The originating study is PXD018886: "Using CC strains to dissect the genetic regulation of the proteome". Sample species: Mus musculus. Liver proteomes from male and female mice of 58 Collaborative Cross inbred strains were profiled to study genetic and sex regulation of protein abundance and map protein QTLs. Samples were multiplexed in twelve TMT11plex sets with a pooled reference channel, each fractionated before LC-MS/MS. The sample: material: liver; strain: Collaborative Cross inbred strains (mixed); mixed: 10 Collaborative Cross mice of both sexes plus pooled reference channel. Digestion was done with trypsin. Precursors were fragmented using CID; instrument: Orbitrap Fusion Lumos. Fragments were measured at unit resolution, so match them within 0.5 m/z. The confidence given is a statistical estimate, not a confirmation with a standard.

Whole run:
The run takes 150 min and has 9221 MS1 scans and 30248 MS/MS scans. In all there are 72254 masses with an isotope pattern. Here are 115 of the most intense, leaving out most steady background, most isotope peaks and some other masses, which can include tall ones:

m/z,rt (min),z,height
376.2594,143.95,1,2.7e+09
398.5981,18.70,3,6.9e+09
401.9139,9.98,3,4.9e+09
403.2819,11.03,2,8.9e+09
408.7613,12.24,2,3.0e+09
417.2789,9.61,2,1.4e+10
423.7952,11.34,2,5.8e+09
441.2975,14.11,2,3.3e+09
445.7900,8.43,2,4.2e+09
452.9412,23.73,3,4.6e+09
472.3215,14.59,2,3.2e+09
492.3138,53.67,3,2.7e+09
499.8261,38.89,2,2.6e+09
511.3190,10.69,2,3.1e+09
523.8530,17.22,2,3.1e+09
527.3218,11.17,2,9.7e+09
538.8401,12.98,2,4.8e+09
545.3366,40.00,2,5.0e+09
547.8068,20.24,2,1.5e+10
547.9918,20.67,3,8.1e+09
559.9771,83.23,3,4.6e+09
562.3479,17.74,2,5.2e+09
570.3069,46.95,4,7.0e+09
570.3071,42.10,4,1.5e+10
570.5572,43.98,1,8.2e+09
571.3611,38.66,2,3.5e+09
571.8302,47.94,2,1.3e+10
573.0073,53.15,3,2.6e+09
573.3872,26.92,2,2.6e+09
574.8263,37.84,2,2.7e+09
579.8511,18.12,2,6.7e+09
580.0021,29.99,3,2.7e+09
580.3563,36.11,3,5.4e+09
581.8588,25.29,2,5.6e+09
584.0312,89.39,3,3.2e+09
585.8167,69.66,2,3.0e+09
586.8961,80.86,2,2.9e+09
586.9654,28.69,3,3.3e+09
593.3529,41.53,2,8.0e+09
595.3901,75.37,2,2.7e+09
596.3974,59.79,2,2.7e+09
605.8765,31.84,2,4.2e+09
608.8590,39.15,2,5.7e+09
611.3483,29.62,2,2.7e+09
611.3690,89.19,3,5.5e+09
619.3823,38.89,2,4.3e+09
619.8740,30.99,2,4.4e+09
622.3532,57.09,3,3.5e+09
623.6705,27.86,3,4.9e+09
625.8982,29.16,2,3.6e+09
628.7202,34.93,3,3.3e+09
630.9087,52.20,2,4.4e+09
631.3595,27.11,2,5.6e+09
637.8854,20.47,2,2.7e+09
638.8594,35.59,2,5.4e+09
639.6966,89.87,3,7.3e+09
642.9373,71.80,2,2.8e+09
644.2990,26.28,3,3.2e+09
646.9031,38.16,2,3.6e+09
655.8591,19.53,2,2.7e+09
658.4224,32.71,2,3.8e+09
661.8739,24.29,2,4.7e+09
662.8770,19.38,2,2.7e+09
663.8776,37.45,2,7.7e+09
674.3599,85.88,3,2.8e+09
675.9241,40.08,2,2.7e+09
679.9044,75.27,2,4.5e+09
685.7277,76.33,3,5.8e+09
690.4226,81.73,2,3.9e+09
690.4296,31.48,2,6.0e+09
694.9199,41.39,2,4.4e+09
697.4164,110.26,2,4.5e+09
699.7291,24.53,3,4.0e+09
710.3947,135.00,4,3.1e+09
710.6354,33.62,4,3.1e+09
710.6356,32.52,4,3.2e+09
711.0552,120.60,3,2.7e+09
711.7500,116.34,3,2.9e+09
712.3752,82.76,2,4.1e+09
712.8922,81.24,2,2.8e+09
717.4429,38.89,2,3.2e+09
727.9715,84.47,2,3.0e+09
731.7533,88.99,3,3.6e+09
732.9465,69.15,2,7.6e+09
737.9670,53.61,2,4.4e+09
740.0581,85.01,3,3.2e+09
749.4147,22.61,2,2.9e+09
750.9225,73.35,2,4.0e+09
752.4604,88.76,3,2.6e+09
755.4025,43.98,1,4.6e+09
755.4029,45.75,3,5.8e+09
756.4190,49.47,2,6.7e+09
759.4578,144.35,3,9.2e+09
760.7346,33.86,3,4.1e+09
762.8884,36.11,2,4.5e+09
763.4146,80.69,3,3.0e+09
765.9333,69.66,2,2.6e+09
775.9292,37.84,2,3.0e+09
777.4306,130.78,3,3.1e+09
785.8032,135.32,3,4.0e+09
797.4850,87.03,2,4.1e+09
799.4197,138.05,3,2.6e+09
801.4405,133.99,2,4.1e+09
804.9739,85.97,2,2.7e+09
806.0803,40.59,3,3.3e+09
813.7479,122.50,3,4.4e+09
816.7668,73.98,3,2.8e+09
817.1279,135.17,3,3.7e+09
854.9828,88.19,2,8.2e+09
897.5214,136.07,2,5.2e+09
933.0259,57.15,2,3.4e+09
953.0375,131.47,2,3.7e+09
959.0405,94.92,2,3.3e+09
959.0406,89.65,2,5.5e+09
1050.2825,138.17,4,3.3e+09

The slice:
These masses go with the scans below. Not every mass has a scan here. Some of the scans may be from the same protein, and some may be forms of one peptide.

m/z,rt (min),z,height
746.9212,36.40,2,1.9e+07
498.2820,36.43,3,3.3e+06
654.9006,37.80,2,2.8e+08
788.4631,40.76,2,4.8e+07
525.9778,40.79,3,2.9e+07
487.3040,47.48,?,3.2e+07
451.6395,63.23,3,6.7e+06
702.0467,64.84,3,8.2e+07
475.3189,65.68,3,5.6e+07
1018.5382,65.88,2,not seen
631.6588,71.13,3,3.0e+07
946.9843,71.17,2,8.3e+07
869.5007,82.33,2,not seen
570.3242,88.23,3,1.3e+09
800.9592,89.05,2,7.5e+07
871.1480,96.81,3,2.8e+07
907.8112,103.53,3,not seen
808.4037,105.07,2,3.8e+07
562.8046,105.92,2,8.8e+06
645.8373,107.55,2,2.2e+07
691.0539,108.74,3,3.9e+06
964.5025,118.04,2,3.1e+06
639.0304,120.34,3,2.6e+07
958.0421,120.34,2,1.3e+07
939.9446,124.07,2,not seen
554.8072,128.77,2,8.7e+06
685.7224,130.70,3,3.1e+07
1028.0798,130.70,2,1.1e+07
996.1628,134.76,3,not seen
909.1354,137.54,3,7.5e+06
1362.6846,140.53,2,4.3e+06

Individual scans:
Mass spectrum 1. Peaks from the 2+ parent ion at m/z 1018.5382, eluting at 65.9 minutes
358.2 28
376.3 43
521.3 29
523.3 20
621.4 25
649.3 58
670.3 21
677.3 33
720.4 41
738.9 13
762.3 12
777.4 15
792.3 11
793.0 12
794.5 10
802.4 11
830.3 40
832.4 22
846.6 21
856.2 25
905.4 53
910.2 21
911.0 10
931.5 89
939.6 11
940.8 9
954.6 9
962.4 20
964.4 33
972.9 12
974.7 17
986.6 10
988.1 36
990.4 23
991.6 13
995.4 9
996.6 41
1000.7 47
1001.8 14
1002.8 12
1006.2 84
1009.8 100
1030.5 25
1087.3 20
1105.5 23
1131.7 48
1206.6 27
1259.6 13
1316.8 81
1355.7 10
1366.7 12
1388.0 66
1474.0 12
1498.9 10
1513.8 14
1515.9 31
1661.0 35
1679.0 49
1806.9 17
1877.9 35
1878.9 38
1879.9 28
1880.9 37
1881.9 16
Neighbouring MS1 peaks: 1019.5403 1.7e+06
Proposed peptides:
* (tmt)-QYQAGQTVTC(cam)FFK(tmt): 0.99
From: Protein RRP5 homolog (Pdcd11, Q6NS46)
Peak labels:
ion	m/z
b1	358.2
y1	376.3
b2	521.3
y2	523.3
a3	621.4
b3	649.3
y3	670.3
b4	720.4
b5	777.4
y4	830.3
b6	905.4
y5	931.5
parent-18^2	1009.8
y6	1030.5
b8	1105.5
y7	1131.7
b9	1206.6
y8	1259.6
y9	1316.8
b10	1366.7
y10	1388.0
b11	1513.8
y11	1515.9
b12	1661.0
y12	1679.0

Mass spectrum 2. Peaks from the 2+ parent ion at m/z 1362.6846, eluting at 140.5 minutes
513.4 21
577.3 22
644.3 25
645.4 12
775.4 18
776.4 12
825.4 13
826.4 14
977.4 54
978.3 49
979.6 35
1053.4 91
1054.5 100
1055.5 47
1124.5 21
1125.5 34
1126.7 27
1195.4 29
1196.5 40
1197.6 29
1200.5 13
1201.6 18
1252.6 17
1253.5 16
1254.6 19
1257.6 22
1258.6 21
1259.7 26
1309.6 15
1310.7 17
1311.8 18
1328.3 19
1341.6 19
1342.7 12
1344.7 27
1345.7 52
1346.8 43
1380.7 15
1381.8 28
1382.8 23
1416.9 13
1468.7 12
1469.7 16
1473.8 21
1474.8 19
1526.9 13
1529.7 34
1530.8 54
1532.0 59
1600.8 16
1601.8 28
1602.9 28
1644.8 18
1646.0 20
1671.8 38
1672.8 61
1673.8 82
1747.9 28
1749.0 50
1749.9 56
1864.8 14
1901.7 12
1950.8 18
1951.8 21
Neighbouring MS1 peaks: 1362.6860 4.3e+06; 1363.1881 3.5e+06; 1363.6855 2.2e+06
Proposed peptides:
* (tmt)-VALMMSDFAGGASGFPMTFSGGK(tmt): 0.99
From: Cytidine monophosphate-N-acetylneuraminic acid hydroxylase (Cmah, Q61419)
Peak labels:
ion	m/z
b3	513.4
y4	577.3
b4	644.3
b4 iso1	645.4
b5	775.4
y6	825.4
b7	977.4
y8	1053.4
b8	1124.5
b9	1195.4
y9	1200.5
b10	1252.6
b10 iso1	1253.5
y10	1257.6
y10 iso1	1258.6
b11	1309.6
y11	1344.7
b12	1380.7
y14	1529.7
y15	1600.8
b15	1671.8
y16	1747.9

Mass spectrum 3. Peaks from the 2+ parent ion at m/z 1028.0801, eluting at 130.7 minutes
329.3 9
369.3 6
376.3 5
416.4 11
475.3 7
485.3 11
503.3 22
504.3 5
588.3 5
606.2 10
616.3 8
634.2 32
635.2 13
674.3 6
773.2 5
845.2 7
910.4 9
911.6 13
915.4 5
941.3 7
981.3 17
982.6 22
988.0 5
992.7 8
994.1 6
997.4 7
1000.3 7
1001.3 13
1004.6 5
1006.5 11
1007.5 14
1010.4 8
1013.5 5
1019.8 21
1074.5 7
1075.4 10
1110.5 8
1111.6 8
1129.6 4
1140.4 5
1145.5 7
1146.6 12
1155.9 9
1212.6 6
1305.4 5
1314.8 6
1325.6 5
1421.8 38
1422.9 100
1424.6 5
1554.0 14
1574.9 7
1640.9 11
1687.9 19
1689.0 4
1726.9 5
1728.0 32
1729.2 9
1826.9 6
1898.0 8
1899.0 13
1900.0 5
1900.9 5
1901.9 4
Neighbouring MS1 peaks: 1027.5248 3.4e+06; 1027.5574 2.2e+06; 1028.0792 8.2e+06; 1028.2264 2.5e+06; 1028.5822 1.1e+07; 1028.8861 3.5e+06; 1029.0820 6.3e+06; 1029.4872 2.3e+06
Proposed peptides:
* (tmt)-VSSMPLTEAPAFILPPR: 0.99
From: Myosin light chain kinase, smooth muscle (Mylk, Q6PDN3)
Peak labels:
ion	m/z
b1	329.3
y3	369.3
b2	416.4
a3	475.3
b3-18	485.3
b3	503.3
b3 iso1	504.3
a4 or y11^2	606.2
b4-18	616.3
b4	634.2
b4 iso1	635.2
y8	910.4
b8	1074.5
y10	1110.5
b9	1145.5
y13	1421.8
y16	1726.9

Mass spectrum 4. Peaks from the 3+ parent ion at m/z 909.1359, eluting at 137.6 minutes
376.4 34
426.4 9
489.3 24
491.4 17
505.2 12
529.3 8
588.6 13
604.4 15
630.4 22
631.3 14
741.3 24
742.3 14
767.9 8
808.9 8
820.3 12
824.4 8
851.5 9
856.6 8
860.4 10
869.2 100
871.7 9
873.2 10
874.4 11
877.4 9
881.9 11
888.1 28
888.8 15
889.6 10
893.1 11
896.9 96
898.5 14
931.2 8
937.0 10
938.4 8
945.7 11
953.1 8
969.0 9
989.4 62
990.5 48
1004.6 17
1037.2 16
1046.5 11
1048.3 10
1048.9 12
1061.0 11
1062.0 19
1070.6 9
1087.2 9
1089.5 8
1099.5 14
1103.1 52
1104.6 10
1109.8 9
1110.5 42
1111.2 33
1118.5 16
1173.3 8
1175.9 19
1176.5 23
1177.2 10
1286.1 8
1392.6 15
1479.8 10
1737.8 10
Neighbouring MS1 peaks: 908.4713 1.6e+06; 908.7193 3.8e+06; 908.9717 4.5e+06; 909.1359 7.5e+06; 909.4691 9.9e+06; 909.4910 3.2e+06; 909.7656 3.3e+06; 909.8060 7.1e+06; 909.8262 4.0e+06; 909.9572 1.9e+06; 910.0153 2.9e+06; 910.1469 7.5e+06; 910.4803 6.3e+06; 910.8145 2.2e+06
Proposed peptides:
* (tmt)-WLTPFDPSFTEADTFHLDK(tmt): 0.99
From: Protein Z-dependent protease inhibitor (Serpina10, Q8R121)
Peak labels:
ion	m/z
y1	376.4
y2	491.4
b2	529.3
y8^2	588.6
y3	604.4
b3	630.4
y4	741.3
y4 iso1	742.3
y11-18^2	767.9
y12^2	820.3
b5-18	856.6
y13^2 or b13^2	869.2
b5	874.4
y6 or b6	989.4
y16^2	1048.9
y17^2	1099.5
y7	1104.6
b17^2	1118.5
b18^2 or y8	1175.9

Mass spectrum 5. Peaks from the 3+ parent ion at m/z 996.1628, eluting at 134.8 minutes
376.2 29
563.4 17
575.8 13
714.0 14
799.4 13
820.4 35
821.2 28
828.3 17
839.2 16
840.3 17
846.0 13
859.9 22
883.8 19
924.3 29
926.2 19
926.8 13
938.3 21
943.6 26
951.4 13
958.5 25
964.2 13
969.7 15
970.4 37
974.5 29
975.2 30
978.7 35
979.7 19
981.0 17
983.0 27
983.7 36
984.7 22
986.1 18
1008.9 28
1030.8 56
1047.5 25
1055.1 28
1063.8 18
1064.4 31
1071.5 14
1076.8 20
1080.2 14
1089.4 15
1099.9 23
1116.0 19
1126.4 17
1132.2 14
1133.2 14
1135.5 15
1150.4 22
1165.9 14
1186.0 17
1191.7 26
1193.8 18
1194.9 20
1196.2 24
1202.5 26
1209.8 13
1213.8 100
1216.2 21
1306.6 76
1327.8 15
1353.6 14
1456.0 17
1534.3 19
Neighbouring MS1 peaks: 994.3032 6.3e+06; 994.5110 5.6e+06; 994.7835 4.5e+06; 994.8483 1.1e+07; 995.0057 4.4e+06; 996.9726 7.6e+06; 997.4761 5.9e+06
Proposed peptides:
* (tmt)-YPTETGSNAYLNVDYVMNYWK(tmt): 0.80
* another sequence or form: 0.20
From: Acidic mammalian chitinase (Chia, Q91XA9), if the peptide is right
Peak labels:
ion	m/z
y1	376.2
a3	563.4
b11^2	714.0
b13^2	820.4
y5	970.4
b16^2	1008.9
y15^2	1055.1
b9	1150.4
b20^2	1306.6

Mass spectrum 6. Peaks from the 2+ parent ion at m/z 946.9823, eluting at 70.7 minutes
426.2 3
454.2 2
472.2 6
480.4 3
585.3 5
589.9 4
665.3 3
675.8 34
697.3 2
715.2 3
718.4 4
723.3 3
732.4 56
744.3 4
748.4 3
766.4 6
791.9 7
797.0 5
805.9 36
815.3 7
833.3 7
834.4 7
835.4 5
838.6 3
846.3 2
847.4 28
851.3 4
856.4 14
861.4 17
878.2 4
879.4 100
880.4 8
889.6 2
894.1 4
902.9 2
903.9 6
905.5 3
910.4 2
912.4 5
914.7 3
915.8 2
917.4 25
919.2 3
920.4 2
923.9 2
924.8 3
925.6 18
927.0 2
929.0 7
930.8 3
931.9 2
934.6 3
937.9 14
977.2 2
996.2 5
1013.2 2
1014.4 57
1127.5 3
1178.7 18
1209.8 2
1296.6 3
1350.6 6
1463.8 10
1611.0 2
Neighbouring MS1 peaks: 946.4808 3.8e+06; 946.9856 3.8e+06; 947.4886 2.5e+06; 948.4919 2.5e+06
Proposed peptides:
* (tmt)-IHGQTIPSDGDIFTY: 0.99
From: Aldehyde dehydrogenase 1A1 (Aldh1a1, P24549)
Peak labels:
ion	m/z
b2	480.4
b4	665.3
b11^2	675.8
y6-18	697.3
y6	715.2
b12^2	732.4
b5-18	748.4
b5	766.4
b13^2	805.9
b14-18^2	847.4
b14^2	856.4
b6-18	861.4
b6	879.4
b6 iso1	880.4
y8	917.4
parent-18^2	937.9
y9	1014.4
y10	1127.5
b9	1178.7
b11	1350.6
b12	1463.8
b13	1611.0

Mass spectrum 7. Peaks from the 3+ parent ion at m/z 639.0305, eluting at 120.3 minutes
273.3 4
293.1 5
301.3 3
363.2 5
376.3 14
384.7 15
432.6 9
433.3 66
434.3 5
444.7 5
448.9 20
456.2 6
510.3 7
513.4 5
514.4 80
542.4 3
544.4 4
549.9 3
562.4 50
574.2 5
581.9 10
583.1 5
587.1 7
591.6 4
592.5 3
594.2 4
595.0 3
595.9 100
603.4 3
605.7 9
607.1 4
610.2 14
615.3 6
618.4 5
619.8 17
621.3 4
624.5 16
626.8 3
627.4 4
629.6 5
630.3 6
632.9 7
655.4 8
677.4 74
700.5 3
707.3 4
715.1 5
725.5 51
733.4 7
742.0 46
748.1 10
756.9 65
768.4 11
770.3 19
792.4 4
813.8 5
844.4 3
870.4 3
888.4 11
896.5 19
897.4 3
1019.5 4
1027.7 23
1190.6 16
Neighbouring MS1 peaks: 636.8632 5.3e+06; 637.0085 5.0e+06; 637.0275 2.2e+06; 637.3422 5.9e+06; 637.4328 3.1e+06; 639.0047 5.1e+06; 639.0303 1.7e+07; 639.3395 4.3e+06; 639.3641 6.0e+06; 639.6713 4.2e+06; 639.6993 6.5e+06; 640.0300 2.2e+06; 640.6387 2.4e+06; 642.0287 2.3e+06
Proposed peptides:
* (tmt)-ALQLLQMYYEGK(tmt): 0.99
From: RNA cytidine acetyltransferase (Nat10, Q8K224)
Peak labels:
ion	m/z
a1	273.3
b1	301.3
y1	376.3
b5^2	384.7
y2	433.3
y2 iso1	434.3
b6^2	448.9
y6^2	510.3
b7^2 or a3	514.4
b3	542.4
y3-18	544.4
y3	562.4
y7^2	574.2
b8^2	595.9
b4	655.4
b9^2	677.4
y4-18	707.3
y4	725.5
b10^2	742.0
b5	768.4
b11^2	770.3
y5-18	870.4
y5	888.4
b6	896.5
b6 iso1	897.4
y6	1019.5
b7	1027.7
b8	1190.6

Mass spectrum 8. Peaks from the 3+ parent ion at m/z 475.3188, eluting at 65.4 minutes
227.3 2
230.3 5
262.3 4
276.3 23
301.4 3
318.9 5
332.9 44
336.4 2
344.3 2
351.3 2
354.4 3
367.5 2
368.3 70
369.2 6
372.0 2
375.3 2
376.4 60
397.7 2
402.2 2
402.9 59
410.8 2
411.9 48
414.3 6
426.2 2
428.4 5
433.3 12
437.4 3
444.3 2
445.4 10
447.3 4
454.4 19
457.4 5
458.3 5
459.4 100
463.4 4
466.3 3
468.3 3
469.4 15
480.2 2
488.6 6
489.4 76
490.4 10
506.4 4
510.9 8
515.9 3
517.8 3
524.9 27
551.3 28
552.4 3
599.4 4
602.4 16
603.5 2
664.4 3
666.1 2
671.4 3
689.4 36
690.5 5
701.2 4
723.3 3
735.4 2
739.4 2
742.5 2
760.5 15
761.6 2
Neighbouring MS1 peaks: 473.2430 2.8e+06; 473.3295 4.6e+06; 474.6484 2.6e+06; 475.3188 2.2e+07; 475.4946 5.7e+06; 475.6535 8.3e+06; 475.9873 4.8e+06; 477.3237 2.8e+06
Proposed peptides:
* (tmt)-ALHLASLIK(tmt): 0.99
From: Aldehyde dehydrogenase 1A1 (Aldh1a1, P24549)
Peak labels:
ion	m/z
b3^2	276.3
b4^2	332.9
b5^2	368.3
y1	376.4
b6-18^2	402.9
b6^2	411.9
b2	414.3
y6^2	437.4
b7-18^2	459.4
b7^2	468.3
parent-18^3	469.4
y2	489.4
y2 iso1	490.4
b8^2	524.9
b3	551.3
b3 iso1	552.4
y3	602.4
y3 iso1	603.5
b4	664.4
y4	689.4
y4 iso1	690.5
b5	735.4
y5-18	742.5
y5	760.5
y5 iso1	761.6

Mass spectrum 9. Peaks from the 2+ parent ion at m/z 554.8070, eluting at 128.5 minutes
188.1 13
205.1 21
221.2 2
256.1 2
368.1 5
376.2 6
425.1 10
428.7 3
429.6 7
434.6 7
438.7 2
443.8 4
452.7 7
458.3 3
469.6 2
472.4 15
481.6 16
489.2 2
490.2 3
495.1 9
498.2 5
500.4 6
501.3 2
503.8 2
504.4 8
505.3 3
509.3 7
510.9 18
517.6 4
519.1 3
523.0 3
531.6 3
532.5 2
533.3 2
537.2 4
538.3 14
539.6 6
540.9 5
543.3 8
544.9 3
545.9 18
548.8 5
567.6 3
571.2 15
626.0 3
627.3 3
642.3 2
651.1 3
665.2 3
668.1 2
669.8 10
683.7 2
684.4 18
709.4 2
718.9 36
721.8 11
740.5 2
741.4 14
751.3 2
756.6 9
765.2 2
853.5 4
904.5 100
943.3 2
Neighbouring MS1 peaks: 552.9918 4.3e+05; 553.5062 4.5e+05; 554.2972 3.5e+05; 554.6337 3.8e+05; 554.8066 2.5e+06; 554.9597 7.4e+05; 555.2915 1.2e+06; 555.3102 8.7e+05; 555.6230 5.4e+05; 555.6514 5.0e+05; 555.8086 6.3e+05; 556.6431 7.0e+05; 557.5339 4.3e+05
Proposed peptides:
* (tmt)-PMILGYW: 0.98
From: Glutathione S-transferase Mu 1 (Gstm1, P10649)
Peak labels:
ion	m/z
y1	205.1
y2	368.1
y3	425.1
b2	458.3
y4	538.3
a3	543.3
parent-18^2	545.9
b3	571.2
b4	684.4
b5	741.4
b6	904.5

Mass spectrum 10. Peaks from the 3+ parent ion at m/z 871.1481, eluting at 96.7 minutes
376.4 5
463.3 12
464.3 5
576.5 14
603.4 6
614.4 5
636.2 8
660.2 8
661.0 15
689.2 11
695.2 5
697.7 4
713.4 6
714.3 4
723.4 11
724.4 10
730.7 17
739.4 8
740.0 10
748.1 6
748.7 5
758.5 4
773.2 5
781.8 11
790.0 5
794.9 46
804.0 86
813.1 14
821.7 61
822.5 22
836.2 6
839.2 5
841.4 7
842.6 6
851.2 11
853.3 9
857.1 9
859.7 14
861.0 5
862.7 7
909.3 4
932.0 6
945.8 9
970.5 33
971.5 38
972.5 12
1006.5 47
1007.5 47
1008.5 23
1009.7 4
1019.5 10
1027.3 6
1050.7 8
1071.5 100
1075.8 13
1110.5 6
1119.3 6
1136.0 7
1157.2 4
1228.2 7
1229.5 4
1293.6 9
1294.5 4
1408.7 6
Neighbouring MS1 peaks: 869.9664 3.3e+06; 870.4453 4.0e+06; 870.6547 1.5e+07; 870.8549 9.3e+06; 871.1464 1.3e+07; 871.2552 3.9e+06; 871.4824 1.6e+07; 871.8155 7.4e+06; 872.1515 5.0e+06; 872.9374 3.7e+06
Proposed peptides:
* (tmt)-AVLTVQEPHDGTQPWFISK(tmt): 0.99
From: Myosin light chain kinase, smooth muscle (Mylk, Q6PDN3)
Peak labels:
ion	m/z
y2	463.3
y2 iso1	464.3
b4	614.4
b10^2	660.2
b11^2	689.2
b5	713.4
y4	723.4
b12^2	739.4
b13-18^2 or b13-17^2	794.9
y12^2	821.7
b6	841.4
b7	970.5
y6	1006.5

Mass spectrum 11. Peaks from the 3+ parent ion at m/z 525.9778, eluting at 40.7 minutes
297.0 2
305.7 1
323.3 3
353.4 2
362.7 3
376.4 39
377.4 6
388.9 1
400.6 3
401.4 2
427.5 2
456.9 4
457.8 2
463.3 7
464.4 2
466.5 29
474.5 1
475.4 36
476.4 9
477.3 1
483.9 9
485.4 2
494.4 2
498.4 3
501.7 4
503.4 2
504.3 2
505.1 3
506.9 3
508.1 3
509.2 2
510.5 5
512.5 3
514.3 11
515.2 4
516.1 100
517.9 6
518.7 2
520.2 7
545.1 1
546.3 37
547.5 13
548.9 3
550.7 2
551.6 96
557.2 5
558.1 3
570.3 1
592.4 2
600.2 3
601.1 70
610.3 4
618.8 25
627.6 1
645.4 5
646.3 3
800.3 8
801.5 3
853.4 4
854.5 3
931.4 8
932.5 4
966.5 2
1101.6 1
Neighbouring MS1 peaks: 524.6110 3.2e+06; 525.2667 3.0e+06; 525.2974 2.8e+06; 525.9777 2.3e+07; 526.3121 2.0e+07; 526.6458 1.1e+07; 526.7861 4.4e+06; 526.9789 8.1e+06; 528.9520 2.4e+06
Proposed peptides:
* (tmt)-AIEEQMVAVK(tmt): 0.99
From: RNA cytidine acetyltransferase (Nat10, Q8K224)
Peak labels:
ion	m/z
y1	376.4
y1 iso1	377.4
b5^2	400.6
b6^2	466.5
y2	475.4
y2 iso1	476.4
b7^2	516.1
y3	546.3
y3 iso1	547.5
b8^2	551.6
b9^2	601.1
y4	645.4
y4 iso1	646.3
b5	800.3
b6	931.4
b6 iso1	932.5
b8	1101.6

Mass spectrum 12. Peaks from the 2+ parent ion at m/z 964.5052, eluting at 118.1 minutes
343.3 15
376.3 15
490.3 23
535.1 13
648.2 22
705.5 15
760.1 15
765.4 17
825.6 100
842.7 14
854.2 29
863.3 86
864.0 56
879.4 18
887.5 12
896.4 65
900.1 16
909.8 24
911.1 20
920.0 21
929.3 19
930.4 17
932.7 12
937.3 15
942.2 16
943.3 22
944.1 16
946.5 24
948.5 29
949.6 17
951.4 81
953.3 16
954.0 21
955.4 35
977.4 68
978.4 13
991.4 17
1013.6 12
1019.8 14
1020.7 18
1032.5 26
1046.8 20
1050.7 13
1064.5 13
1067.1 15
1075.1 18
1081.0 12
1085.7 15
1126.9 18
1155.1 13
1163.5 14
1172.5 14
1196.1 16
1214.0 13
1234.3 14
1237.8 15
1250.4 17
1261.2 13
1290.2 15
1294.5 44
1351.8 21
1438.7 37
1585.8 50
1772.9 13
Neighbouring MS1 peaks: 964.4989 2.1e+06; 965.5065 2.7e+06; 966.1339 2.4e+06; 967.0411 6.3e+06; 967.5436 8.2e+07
Proposed peptides:
* (tmt)-LFSTSADLSELSAMAR: 0.99
From: Protein Z-dependent protease inhibitor (Serpina10, Q8R121)
Peak labels:
ion	m/z
b1	343.3
b2	490.3
y5	535.1
y6	648.2
b5	765.4
y8	864.0
b7	951.4
parent-18^2	955.4
y9	977.4
y9 iso1	978.4
b8	1064.5
y11	1163.5
y12	1250.4
y13	1351.8
y14	1438.7
y15	1585.8

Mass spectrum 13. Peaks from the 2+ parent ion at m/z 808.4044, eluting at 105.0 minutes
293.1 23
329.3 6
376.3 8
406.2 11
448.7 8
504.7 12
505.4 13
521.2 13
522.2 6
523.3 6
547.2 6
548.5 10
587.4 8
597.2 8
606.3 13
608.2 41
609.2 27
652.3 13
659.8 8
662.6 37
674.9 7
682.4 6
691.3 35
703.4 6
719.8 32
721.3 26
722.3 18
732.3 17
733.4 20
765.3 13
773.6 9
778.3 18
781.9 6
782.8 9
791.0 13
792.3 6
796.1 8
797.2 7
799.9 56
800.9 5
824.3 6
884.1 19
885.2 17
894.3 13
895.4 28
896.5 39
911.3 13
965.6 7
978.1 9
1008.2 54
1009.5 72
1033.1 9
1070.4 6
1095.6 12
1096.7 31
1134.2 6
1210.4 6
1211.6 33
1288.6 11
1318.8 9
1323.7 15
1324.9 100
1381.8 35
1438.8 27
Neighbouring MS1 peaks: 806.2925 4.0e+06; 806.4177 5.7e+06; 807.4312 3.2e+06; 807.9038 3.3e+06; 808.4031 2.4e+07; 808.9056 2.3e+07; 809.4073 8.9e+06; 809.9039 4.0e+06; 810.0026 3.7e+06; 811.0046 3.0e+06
Proposed peptides:
* (tmt)-VFANAYLSDLGGC(cam): 0.99
From: Aldehyde dehydrogenase 1A1 (Aldh1a1, P24549)
Peak labels:
ion	m/z
y3	293.1
b1	329.3
y4	406.2
y5	521.2
b3	547.2
y6	608.2
y7-18	703.4
y7	721.3
b5	732.3
b6	895.4
b8	1095.6
b9	1210.4
b10	1323.7

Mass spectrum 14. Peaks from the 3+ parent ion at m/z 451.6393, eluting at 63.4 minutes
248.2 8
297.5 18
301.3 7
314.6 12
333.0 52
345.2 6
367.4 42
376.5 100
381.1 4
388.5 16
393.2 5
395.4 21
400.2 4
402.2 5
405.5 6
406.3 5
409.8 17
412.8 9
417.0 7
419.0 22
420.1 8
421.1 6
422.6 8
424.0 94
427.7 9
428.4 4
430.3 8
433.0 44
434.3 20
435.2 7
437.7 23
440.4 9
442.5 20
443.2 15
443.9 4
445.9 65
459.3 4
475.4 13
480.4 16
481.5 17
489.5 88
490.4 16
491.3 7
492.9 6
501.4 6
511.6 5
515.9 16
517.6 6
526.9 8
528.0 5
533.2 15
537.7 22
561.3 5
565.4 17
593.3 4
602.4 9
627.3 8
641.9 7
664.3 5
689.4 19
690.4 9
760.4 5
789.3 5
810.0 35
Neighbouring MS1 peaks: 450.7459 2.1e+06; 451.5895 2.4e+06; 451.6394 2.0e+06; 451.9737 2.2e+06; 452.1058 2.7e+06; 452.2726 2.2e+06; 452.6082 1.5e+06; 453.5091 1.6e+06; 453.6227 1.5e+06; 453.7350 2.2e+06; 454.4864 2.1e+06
Against scan 8, the neutral mass is about 71.04 Da lighter. The peaks in common include that scan's y3, y4 and y6^2. Moved by the same mass, divided by the ion's charge: that scan's b3 to 480.4 (b2 here), b4^2 to 297.5 (b3^2 here), b5^2 to 333.0 (b4^2 here), b7^2 to 433.0 (b6^2 here).
Proposed peptides:
* (tmt)-LHLASLIK(tmt): 0.95
From: Aldehyde dehydrogenase 1A1 (Aldh1a1, P24549)
Peak labels:
ion	m/z
b3^2	297.5
b4^2	333.0
b5-18^2	367.4
y1 or b5^2	376.5
b6-18^2	424.0
b6^2	433.0
y6^2	437.7
parent-18^3	445.9
b2	480.4
y2 or b7^2	489.5
a3	565.4
y3	602.4
y4	689.4
y4 iso1	690.4

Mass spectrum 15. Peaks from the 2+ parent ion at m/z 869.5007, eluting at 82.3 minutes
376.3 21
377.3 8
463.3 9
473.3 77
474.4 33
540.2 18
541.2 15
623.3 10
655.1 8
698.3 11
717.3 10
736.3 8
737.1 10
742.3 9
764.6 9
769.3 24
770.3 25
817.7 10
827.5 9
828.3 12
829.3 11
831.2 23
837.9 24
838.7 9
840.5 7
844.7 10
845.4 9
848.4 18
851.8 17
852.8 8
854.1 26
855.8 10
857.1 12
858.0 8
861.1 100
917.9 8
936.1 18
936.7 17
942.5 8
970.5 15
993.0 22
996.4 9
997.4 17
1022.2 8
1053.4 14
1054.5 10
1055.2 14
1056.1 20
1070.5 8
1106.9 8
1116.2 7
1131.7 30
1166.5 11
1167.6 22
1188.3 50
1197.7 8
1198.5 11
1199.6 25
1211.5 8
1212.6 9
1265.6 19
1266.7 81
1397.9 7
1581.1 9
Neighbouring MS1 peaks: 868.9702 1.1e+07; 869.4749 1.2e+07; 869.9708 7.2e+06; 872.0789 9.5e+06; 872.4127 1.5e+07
Proposed peptides:
* (tmt)-FYNDVQGLVPK(tmt): 0.99
From: Protein RRP5 homolog (Pdcd11, Q6NS46)
Peak labels:
ion	m/z
y1	376.3
y2	473.3
y2 iso1	474.4
b2	540.2
b4	769.3
a5	840.5
b6	996.4
b7	1053.4
b7 iso1	1054.5
b8	1166.5
y9	1198.5
b9	1265.6

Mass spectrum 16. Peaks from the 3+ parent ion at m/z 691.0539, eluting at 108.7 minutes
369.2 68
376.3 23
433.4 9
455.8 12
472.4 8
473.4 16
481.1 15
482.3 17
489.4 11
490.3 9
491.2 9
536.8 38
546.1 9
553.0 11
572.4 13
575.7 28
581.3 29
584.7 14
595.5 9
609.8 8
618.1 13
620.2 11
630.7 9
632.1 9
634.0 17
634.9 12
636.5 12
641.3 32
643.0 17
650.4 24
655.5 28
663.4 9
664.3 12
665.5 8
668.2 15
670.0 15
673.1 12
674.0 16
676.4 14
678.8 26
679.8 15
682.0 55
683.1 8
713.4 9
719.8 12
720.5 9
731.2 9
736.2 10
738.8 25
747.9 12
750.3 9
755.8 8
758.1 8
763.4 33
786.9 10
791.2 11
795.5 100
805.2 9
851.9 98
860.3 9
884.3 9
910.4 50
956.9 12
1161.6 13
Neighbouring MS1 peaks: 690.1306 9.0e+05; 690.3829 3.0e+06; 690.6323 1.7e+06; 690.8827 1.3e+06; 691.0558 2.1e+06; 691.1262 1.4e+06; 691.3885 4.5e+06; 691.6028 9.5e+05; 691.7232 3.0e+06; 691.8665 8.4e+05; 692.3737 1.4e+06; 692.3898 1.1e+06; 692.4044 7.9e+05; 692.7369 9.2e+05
Against scan 3, the neutral mass is about 15.99 Da heavier. Shared peaks include that scan's y3 and y8. Moved by the same mass: scan 3's b4 to 650.4, b9 to 1161.6.
Proposed peptides:
* (tmt)-VSSM(ox)PLTEAPAFILPPR: 0.90
From: Myosin light chain kinase, smooth muscle (Mylk, Q6PDN3)
Peak labels:
ion	m/z
y3	369.2
y8^2	455.8
y4	482.3
y9^2	491.2
b8-18^2	536.8
b9^2	581.3
y5	595.5
b4	650.4
b12^2	738.8
b13^2 or y7-18	795.5
b14^2	851.9
y8	910.4
b9	1161.6

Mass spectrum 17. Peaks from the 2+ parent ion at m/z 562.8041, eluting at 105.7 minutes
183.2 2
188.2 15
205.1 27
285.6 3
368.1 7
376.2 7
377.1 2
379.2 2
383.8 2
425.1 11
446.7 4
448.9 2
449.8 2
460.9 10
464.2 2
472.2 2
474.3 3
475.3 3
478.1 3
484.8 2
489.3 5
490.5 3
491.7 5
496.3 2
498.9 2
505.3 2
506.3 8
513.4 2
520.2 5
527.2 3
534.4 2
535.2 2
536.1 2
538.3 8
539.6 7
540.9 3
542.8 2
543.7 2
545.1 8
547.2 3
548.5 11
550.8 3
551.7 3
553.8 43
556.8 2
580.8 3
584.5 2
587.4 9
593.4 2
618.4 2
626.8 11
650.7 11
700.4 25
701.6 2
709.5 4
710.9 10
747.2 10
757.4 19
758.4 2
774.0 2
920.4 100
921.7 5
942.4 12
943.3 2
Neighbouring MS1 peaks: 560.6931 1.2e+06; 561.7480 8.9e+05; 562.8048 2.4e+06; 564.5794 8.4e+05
Relative to scan 9, this peptide measures about 15.99 Da heavier. Shared peaks include scan 9's y1, y2, y3 and y4. Shifted by that mass: that scan's b2 to 474.3, b3 to 587.4, b4 to 700.4, b5 to 757.4, b6 to 920.4.
Proposed peptides:
* (tmt)-PM(ox)ILGYW: 0.98
From: Glutathione S-transferase Mu 1 (Gstm1, P10649)
Peak labels:
ion	m/z
y1	205.1
y2	368.1
y3	425.1
b2	474.3
y4-18	520.2
y4	538.3
parent-18^2	553.8
b3	587.4
b4	700.4
b5	757.4
b5 iso1	758.4
b6	920.4

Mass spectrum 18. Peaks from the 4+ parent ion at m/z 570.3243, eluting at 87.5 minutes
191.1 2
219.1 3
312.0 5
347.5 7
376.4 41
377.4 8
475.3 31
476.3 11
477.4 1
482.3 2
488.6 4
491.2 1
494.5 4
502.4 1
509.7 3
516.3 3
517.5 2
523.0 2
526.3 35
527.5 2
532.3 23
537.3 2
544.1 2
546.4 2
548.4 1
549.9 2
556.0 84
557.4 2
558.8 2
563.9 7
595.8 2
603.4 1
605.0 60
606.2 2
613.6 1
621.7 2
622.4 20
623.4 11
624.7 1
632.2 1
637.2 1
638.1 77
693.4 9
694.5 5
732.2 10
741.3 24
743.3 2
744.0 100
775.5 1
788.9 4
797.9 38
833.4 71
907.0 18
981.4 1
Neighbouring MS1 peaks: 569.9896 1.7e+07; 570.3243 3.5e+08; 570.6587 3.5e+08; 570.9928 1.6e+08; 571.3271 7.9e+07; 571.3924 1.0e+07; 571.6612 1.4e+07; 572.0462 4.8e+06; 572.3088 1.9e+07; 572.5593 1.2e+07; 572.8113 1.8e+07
Proposed peptides: unassigned

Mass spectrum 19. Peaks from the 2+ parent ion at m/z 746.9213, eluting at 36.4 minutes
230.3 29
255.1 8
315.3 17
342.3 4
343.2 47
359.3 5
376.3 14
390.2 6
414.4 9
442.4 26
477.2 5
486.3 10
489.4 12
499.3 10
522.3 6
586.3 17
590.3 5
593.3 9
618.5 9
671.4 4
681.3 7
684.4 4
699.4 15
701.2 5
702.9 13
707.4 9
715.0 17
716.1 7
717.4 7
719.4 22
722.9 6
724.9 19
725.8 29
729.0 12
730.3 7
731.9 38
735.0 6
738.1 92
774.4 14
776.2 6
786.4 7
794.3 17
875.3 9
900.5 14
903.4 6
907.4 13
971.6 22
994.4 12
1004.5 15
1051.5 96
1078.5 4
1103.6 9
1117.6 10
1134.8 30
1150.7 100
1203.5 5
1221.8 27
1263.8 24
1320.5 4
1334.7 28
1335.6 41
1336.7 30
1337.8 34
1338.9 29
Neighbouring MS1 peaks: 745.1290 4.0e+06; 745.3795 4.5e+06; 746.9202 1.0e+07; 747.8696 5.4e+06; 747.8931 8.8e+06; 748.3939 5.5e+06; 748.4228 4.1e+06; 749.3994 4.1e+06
Proposed peptides:
* (tmt)-LVGSLSNAYSPR: 0.99
From: UDP-N-acetylglucosamine transferase subunit ALG14 (Alg14, Q9D081)
Peak labels:
ion	m/z
y2-17	255.1
a1	315.3
y3-17	342.3
b1	343.2
y3	359.3
a2	414.4
b2	442.4
b3	499.3
y4	522.3
b4	586.3
y5	593.3
a5	671.4
b5-18	681.3
b5	699.4
y6	707.4
parent-18^2	738.1
y7-18	776.2
b6	786.4
y7	794.3
b7	900.5
y8	907.4
b8	971.6
y9	994.4
y10	1051.5
b9-17	1117.6
b9	1134.8
y11	1150.7
b10-18	1203.5
b10	1221.8

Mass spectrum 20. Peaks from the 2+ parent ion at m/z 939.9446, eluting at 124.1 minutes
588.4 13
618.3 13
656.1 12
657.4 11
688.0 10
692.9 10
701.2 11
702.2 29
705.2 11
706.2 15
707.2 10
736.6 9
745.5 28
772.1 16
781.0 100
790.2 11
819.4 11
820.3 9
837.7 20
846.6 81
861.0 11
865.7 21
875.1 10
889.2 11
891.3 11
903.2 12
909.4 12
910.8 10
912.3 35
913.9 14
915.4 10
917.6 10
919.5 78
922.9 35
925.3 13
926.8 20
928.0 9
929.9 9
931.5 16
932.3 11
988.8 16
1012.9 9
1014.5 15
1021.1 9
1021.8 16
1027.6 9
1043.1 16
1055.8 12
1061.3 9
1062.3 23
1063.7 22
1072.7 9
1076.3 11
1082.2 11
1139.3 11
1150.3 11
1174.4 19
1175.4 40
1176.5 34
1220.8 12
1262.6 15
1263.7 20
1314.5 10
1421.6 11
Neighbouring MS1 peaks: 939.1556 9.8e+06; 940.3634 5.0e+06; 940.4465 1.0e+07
Proposed peptides: unassigned

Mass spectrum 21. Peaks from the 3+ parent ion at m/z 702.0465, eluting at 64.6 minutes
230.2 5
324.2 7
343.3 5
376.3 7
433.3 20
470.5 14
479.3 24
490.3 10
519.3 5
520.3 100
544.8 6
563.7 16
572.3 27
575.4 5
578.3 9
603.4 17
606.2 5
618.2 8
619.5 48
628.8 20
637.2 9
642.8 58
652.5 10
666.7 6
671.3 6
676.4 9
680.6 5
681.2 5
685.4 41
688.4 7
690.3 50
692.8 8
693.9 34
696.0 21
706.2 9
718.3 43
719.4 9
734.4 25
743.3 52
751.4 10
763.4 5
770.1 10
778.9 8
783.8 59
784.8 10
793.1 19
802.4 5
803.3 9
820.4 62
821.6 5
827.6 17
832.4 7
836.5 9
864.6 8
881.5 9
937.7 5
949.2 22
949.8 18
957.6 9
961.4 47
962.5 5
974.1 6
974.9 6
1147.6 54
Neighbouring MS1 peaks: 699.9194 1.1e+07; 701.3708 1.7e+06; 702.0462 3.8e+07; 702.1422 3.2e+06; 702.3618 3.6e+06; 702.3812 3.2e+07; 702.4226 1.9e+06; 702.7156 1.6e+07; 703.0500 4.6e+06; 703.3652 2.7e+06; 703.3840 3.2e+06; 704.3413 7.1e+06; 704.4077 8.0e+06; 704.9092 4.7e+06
Proposed peptides:
* (tmt)-IFIN(deam)NEWHNSVSGK(tmt): 0.95
From: Aldehyde dehydrogenase 1A1 (Aldh1a1, P24549)
Peak labels:
ion	m/z
b1	343.3
y1	376.3
y2	433.3
y7^2	479.3
b2	490.3
y3	520.3
y8^2	572.3
a3	575.4
b3	603.4
y4	619.5
y9^2	637.2
b8^2	642.8
y5-18	688.4
y10^2	693.9
b4	718.3
b4 iso1	719.4
b10-18^2	734.4
b10^2	743.3
y11^2	751.4
b11^2	793.1
y6-18	802.4
y6	820.4
b12-18^2	827.6
b5	832.4
b12^2	836.5
y13^2	881.5
y7	957.6
b6	961.4
b6 iso1	962.5
b7	1147.6

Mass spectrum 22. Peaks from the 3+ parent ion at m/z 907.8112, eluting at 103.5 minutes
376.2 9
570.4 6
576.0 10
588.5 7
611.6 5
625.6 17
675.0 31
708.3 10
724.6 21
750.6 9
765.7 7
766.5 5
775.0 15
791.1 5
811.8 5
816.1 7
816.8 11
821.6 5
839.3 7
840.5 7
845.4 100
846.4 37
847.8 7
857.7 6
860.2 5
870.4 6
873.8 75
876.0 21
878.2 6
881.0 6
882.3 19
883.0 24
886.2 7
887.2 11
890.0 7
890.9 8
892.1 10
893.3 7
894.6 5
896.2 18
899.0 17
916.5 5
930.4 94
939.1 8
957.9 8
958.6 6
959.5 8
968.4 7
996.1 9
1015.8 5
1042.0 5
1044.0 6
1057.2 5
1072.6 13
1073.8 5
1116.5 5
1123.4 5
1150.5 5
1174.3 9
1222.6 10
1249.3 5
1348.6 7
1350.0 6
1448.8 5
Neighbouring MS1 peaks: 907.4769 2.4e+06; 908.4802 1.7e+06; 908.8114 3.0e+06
Proposed peptides:
* (tmt)-INN(deam)AC(cam)FEAVVVTNTIPQEDK(tmt): 0.45
* (tmt)-IN(deam)NAC(cam)FEAVVVTNTIPQEDK(tmt): 0.40
* another sequence or form: 0.15
The site of the modification is ambiguous.
From: Ribose-phosphate pyrophosphokinase 1 (Prps1, Q9D7G0)
Peak labels, assuming the first:
ion	m/z
y1	376.2
b8^2	576.0
b9^2 or b4-18	625.6
b10^2	675.0
b11^2	724.6
b12^2	775.0
y5	845.4
y5 iso1	846.4
b14-18^2	873.8
b14^2	882.3
b15-18^2	930.4
b15^2	939.1
y6	958.6
b8	1150.5
b10	1348.6

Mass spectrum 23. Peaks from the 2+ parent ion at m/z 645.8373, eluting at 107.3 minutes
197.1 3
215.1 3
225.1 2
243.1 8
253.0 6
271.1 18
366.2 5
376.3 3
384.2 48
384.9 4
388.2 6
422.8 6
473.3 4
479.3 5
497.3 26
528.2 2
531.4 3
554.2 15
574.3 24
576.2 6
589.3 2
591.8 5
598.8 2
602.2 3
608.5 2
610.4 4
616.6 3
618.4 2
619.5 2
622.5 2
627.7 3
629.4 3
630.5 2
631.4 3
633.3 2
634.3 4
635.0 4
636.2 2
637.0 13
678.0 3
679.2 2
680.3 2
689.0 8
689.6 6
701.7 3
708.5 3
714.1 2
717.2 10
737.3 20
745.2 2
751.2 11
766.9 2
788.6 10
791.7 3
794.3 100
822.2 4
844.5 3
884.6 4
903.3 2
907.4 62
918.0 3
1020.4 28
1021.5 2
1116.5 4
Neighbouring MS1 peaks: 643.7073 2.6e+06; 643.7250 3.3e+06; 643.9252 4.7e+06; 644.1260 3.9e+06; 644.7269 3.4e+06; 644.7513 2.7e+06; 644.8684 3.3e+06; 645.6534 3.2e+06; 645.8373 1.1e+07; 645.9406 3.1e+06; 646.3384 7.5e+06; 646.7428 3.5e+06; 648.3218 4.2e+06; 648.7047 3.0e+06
Proposed peptides:
* (ac)-PMILGYWNVR: 0.99
From: Glutathione S-transferase Mu 1 (Gstm1, P10649)
Peak labels:
ion	m/z
a2	243.1
b2-18	253.0
b2	271.1
b3-18	366.2
b3	384.2
y3	388.2
b4-18	479.3
b4	497.3
b5	554.2
y4	574.3
parent-18^2	637.0
b6	717.2
y5	737.3
y6	794.3
y7	907.4
y8	1020.4
y8 iso1	1021.5
b9	1116.5

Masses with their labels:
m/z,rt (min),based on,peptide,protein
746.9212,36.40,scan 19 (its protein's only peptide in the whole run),(tmt)-LVGSLSNAYSPR,Alg14 (rests on one peptide)
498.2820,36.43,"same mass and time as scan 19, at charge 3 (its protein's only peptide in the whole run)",(tmt)-LVGSLSNAYSPR,Alg14 (rests on one peptide)
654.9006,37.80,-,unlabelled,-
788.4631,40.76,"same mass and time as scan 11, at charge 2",(tmt)-AIEEQMVAVK(tmt),Nat10
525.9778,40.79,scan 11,(tmt)-AIEEQMVAVK(tmt),Nat10
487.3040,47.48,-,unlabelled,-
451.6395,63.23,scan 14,(tmt)-LHLASLIK(tmt),Aldh1a1
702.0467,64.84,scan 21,(tmt)-IFIN(deam)NEWHNSVSGK(tmt),Aldh1a1
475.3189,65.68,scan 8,(tmt)-ALHLASLIK(tmt),Aldh1a1
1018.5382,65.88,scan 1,(tmt)-QYQAGQTVTC(cam)FFK(tmt),Pdcd11
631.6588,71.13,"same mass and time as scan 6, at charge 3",(tmt)-IHGQTIPSDGDIFTY,Aldh1a1
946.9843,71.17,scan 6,(tmt)-IHGQTIPSDGDIFTY,Aldh1a1
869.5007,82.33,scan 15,(tmt)-FYNDVQGLVPK(tmt),Pdcd11
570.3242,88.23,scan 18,unlabelled,-
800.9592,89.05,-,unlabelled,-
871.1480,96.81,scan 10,(tmt)-AVLTVQEPHDGTQPWFISK(tmt),Mylk
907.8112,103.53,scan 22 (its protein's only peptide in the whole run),(tmt)-INN(deam)AC(cam)FEAVVVTNTIPQEDK(tmt) (site uncertain),Prps1 (rests on one peptide)
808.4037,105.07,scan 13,(tmt)-VFANAYLSDLGGC(cam),Aldh1a1
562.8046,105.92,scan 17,(tmt)-PM(ox)ILGYW,Gstm1
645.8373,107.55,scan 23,(ac)-PMILGYWNVR,Gstm1
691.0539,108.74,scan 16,(tmt)-VSSM(ox)PLTEAPAFILPPR,Mylk
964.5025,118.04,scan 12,(tmt)-LFSTSADLSELSAMAR,Serpina10
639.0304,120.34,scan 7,(tmt)-ALQLLQMYYEGK(tmt),Nat10
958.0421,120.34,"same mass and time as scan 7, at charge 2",(tmt)-ALQLLQMYYEGK(tmt),Nat10
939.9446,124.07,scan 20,unlabelled,-
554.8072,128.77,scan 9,(tmt)-PMILGYW,Gstm1
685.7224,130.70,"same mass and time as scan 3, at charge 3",(tmt)-VSSMPLTEAPAFILPPR,Mylk
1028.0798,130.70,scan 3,(tmt)-VSSMPLTEAPAFILPPR,Mylk
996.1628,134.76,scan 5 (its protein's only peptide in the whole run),(tmt)-YPTETGSNAYLNVDYVMNYWK(tmt) (uncertain),"Chia, if the peptide is right (rests on one peptide)"
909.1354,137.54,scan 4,(tmt)-WLTPFDPSFTEADTFHLDK(tmt),Serpina10
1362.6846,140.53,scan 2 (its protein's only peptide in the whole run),(tmt)-VALMMSDFAGGASGFPMTFSGGK(tmt),Cmah (rests on one peptide)

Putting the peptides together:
- Scans 1 and 15: 2 peptides of Protein RRP5 homolog (Pdcd11, Q6NS46). These scans cover residues 561-571 and 1156-1168 of its 1862 residues.
- Scans 3, 10 and 16: 2 peptides of Myosin light chain kinase, smooth muscle (Mylk, Q6PDN3). These scans cover residues 24-40 and 696-714 of its 1941 residues.
- Scans 4 and 12: 2 peptides of Protein Z-dependent protease inhibitor (Serpina10, Q8R121). These scans cover residues 246-264 and 364-379 of its 448 residues.
- Scans 6, 8, 13, 14 and 21: 5 peptides of Aldehyde dehydrogenase 1A1 (Aldh1a1, P24549). These scans cover residues 23-36, 114-126, 140-154 and 202-210 of its 501 residues.
- Scans 7 and 11: 2 peptides of RNA cytidine acetyltransferase (Nat10, Q8K224). These scans cover residues 644-655 and 913-922 of its 1024 residues.
- Scans 9, 17 and 23: 2 peptides of Glutathione S-transferase Mu 1 (Gstm1, P10649). These scans cover residues 2-11 of its 218 residues.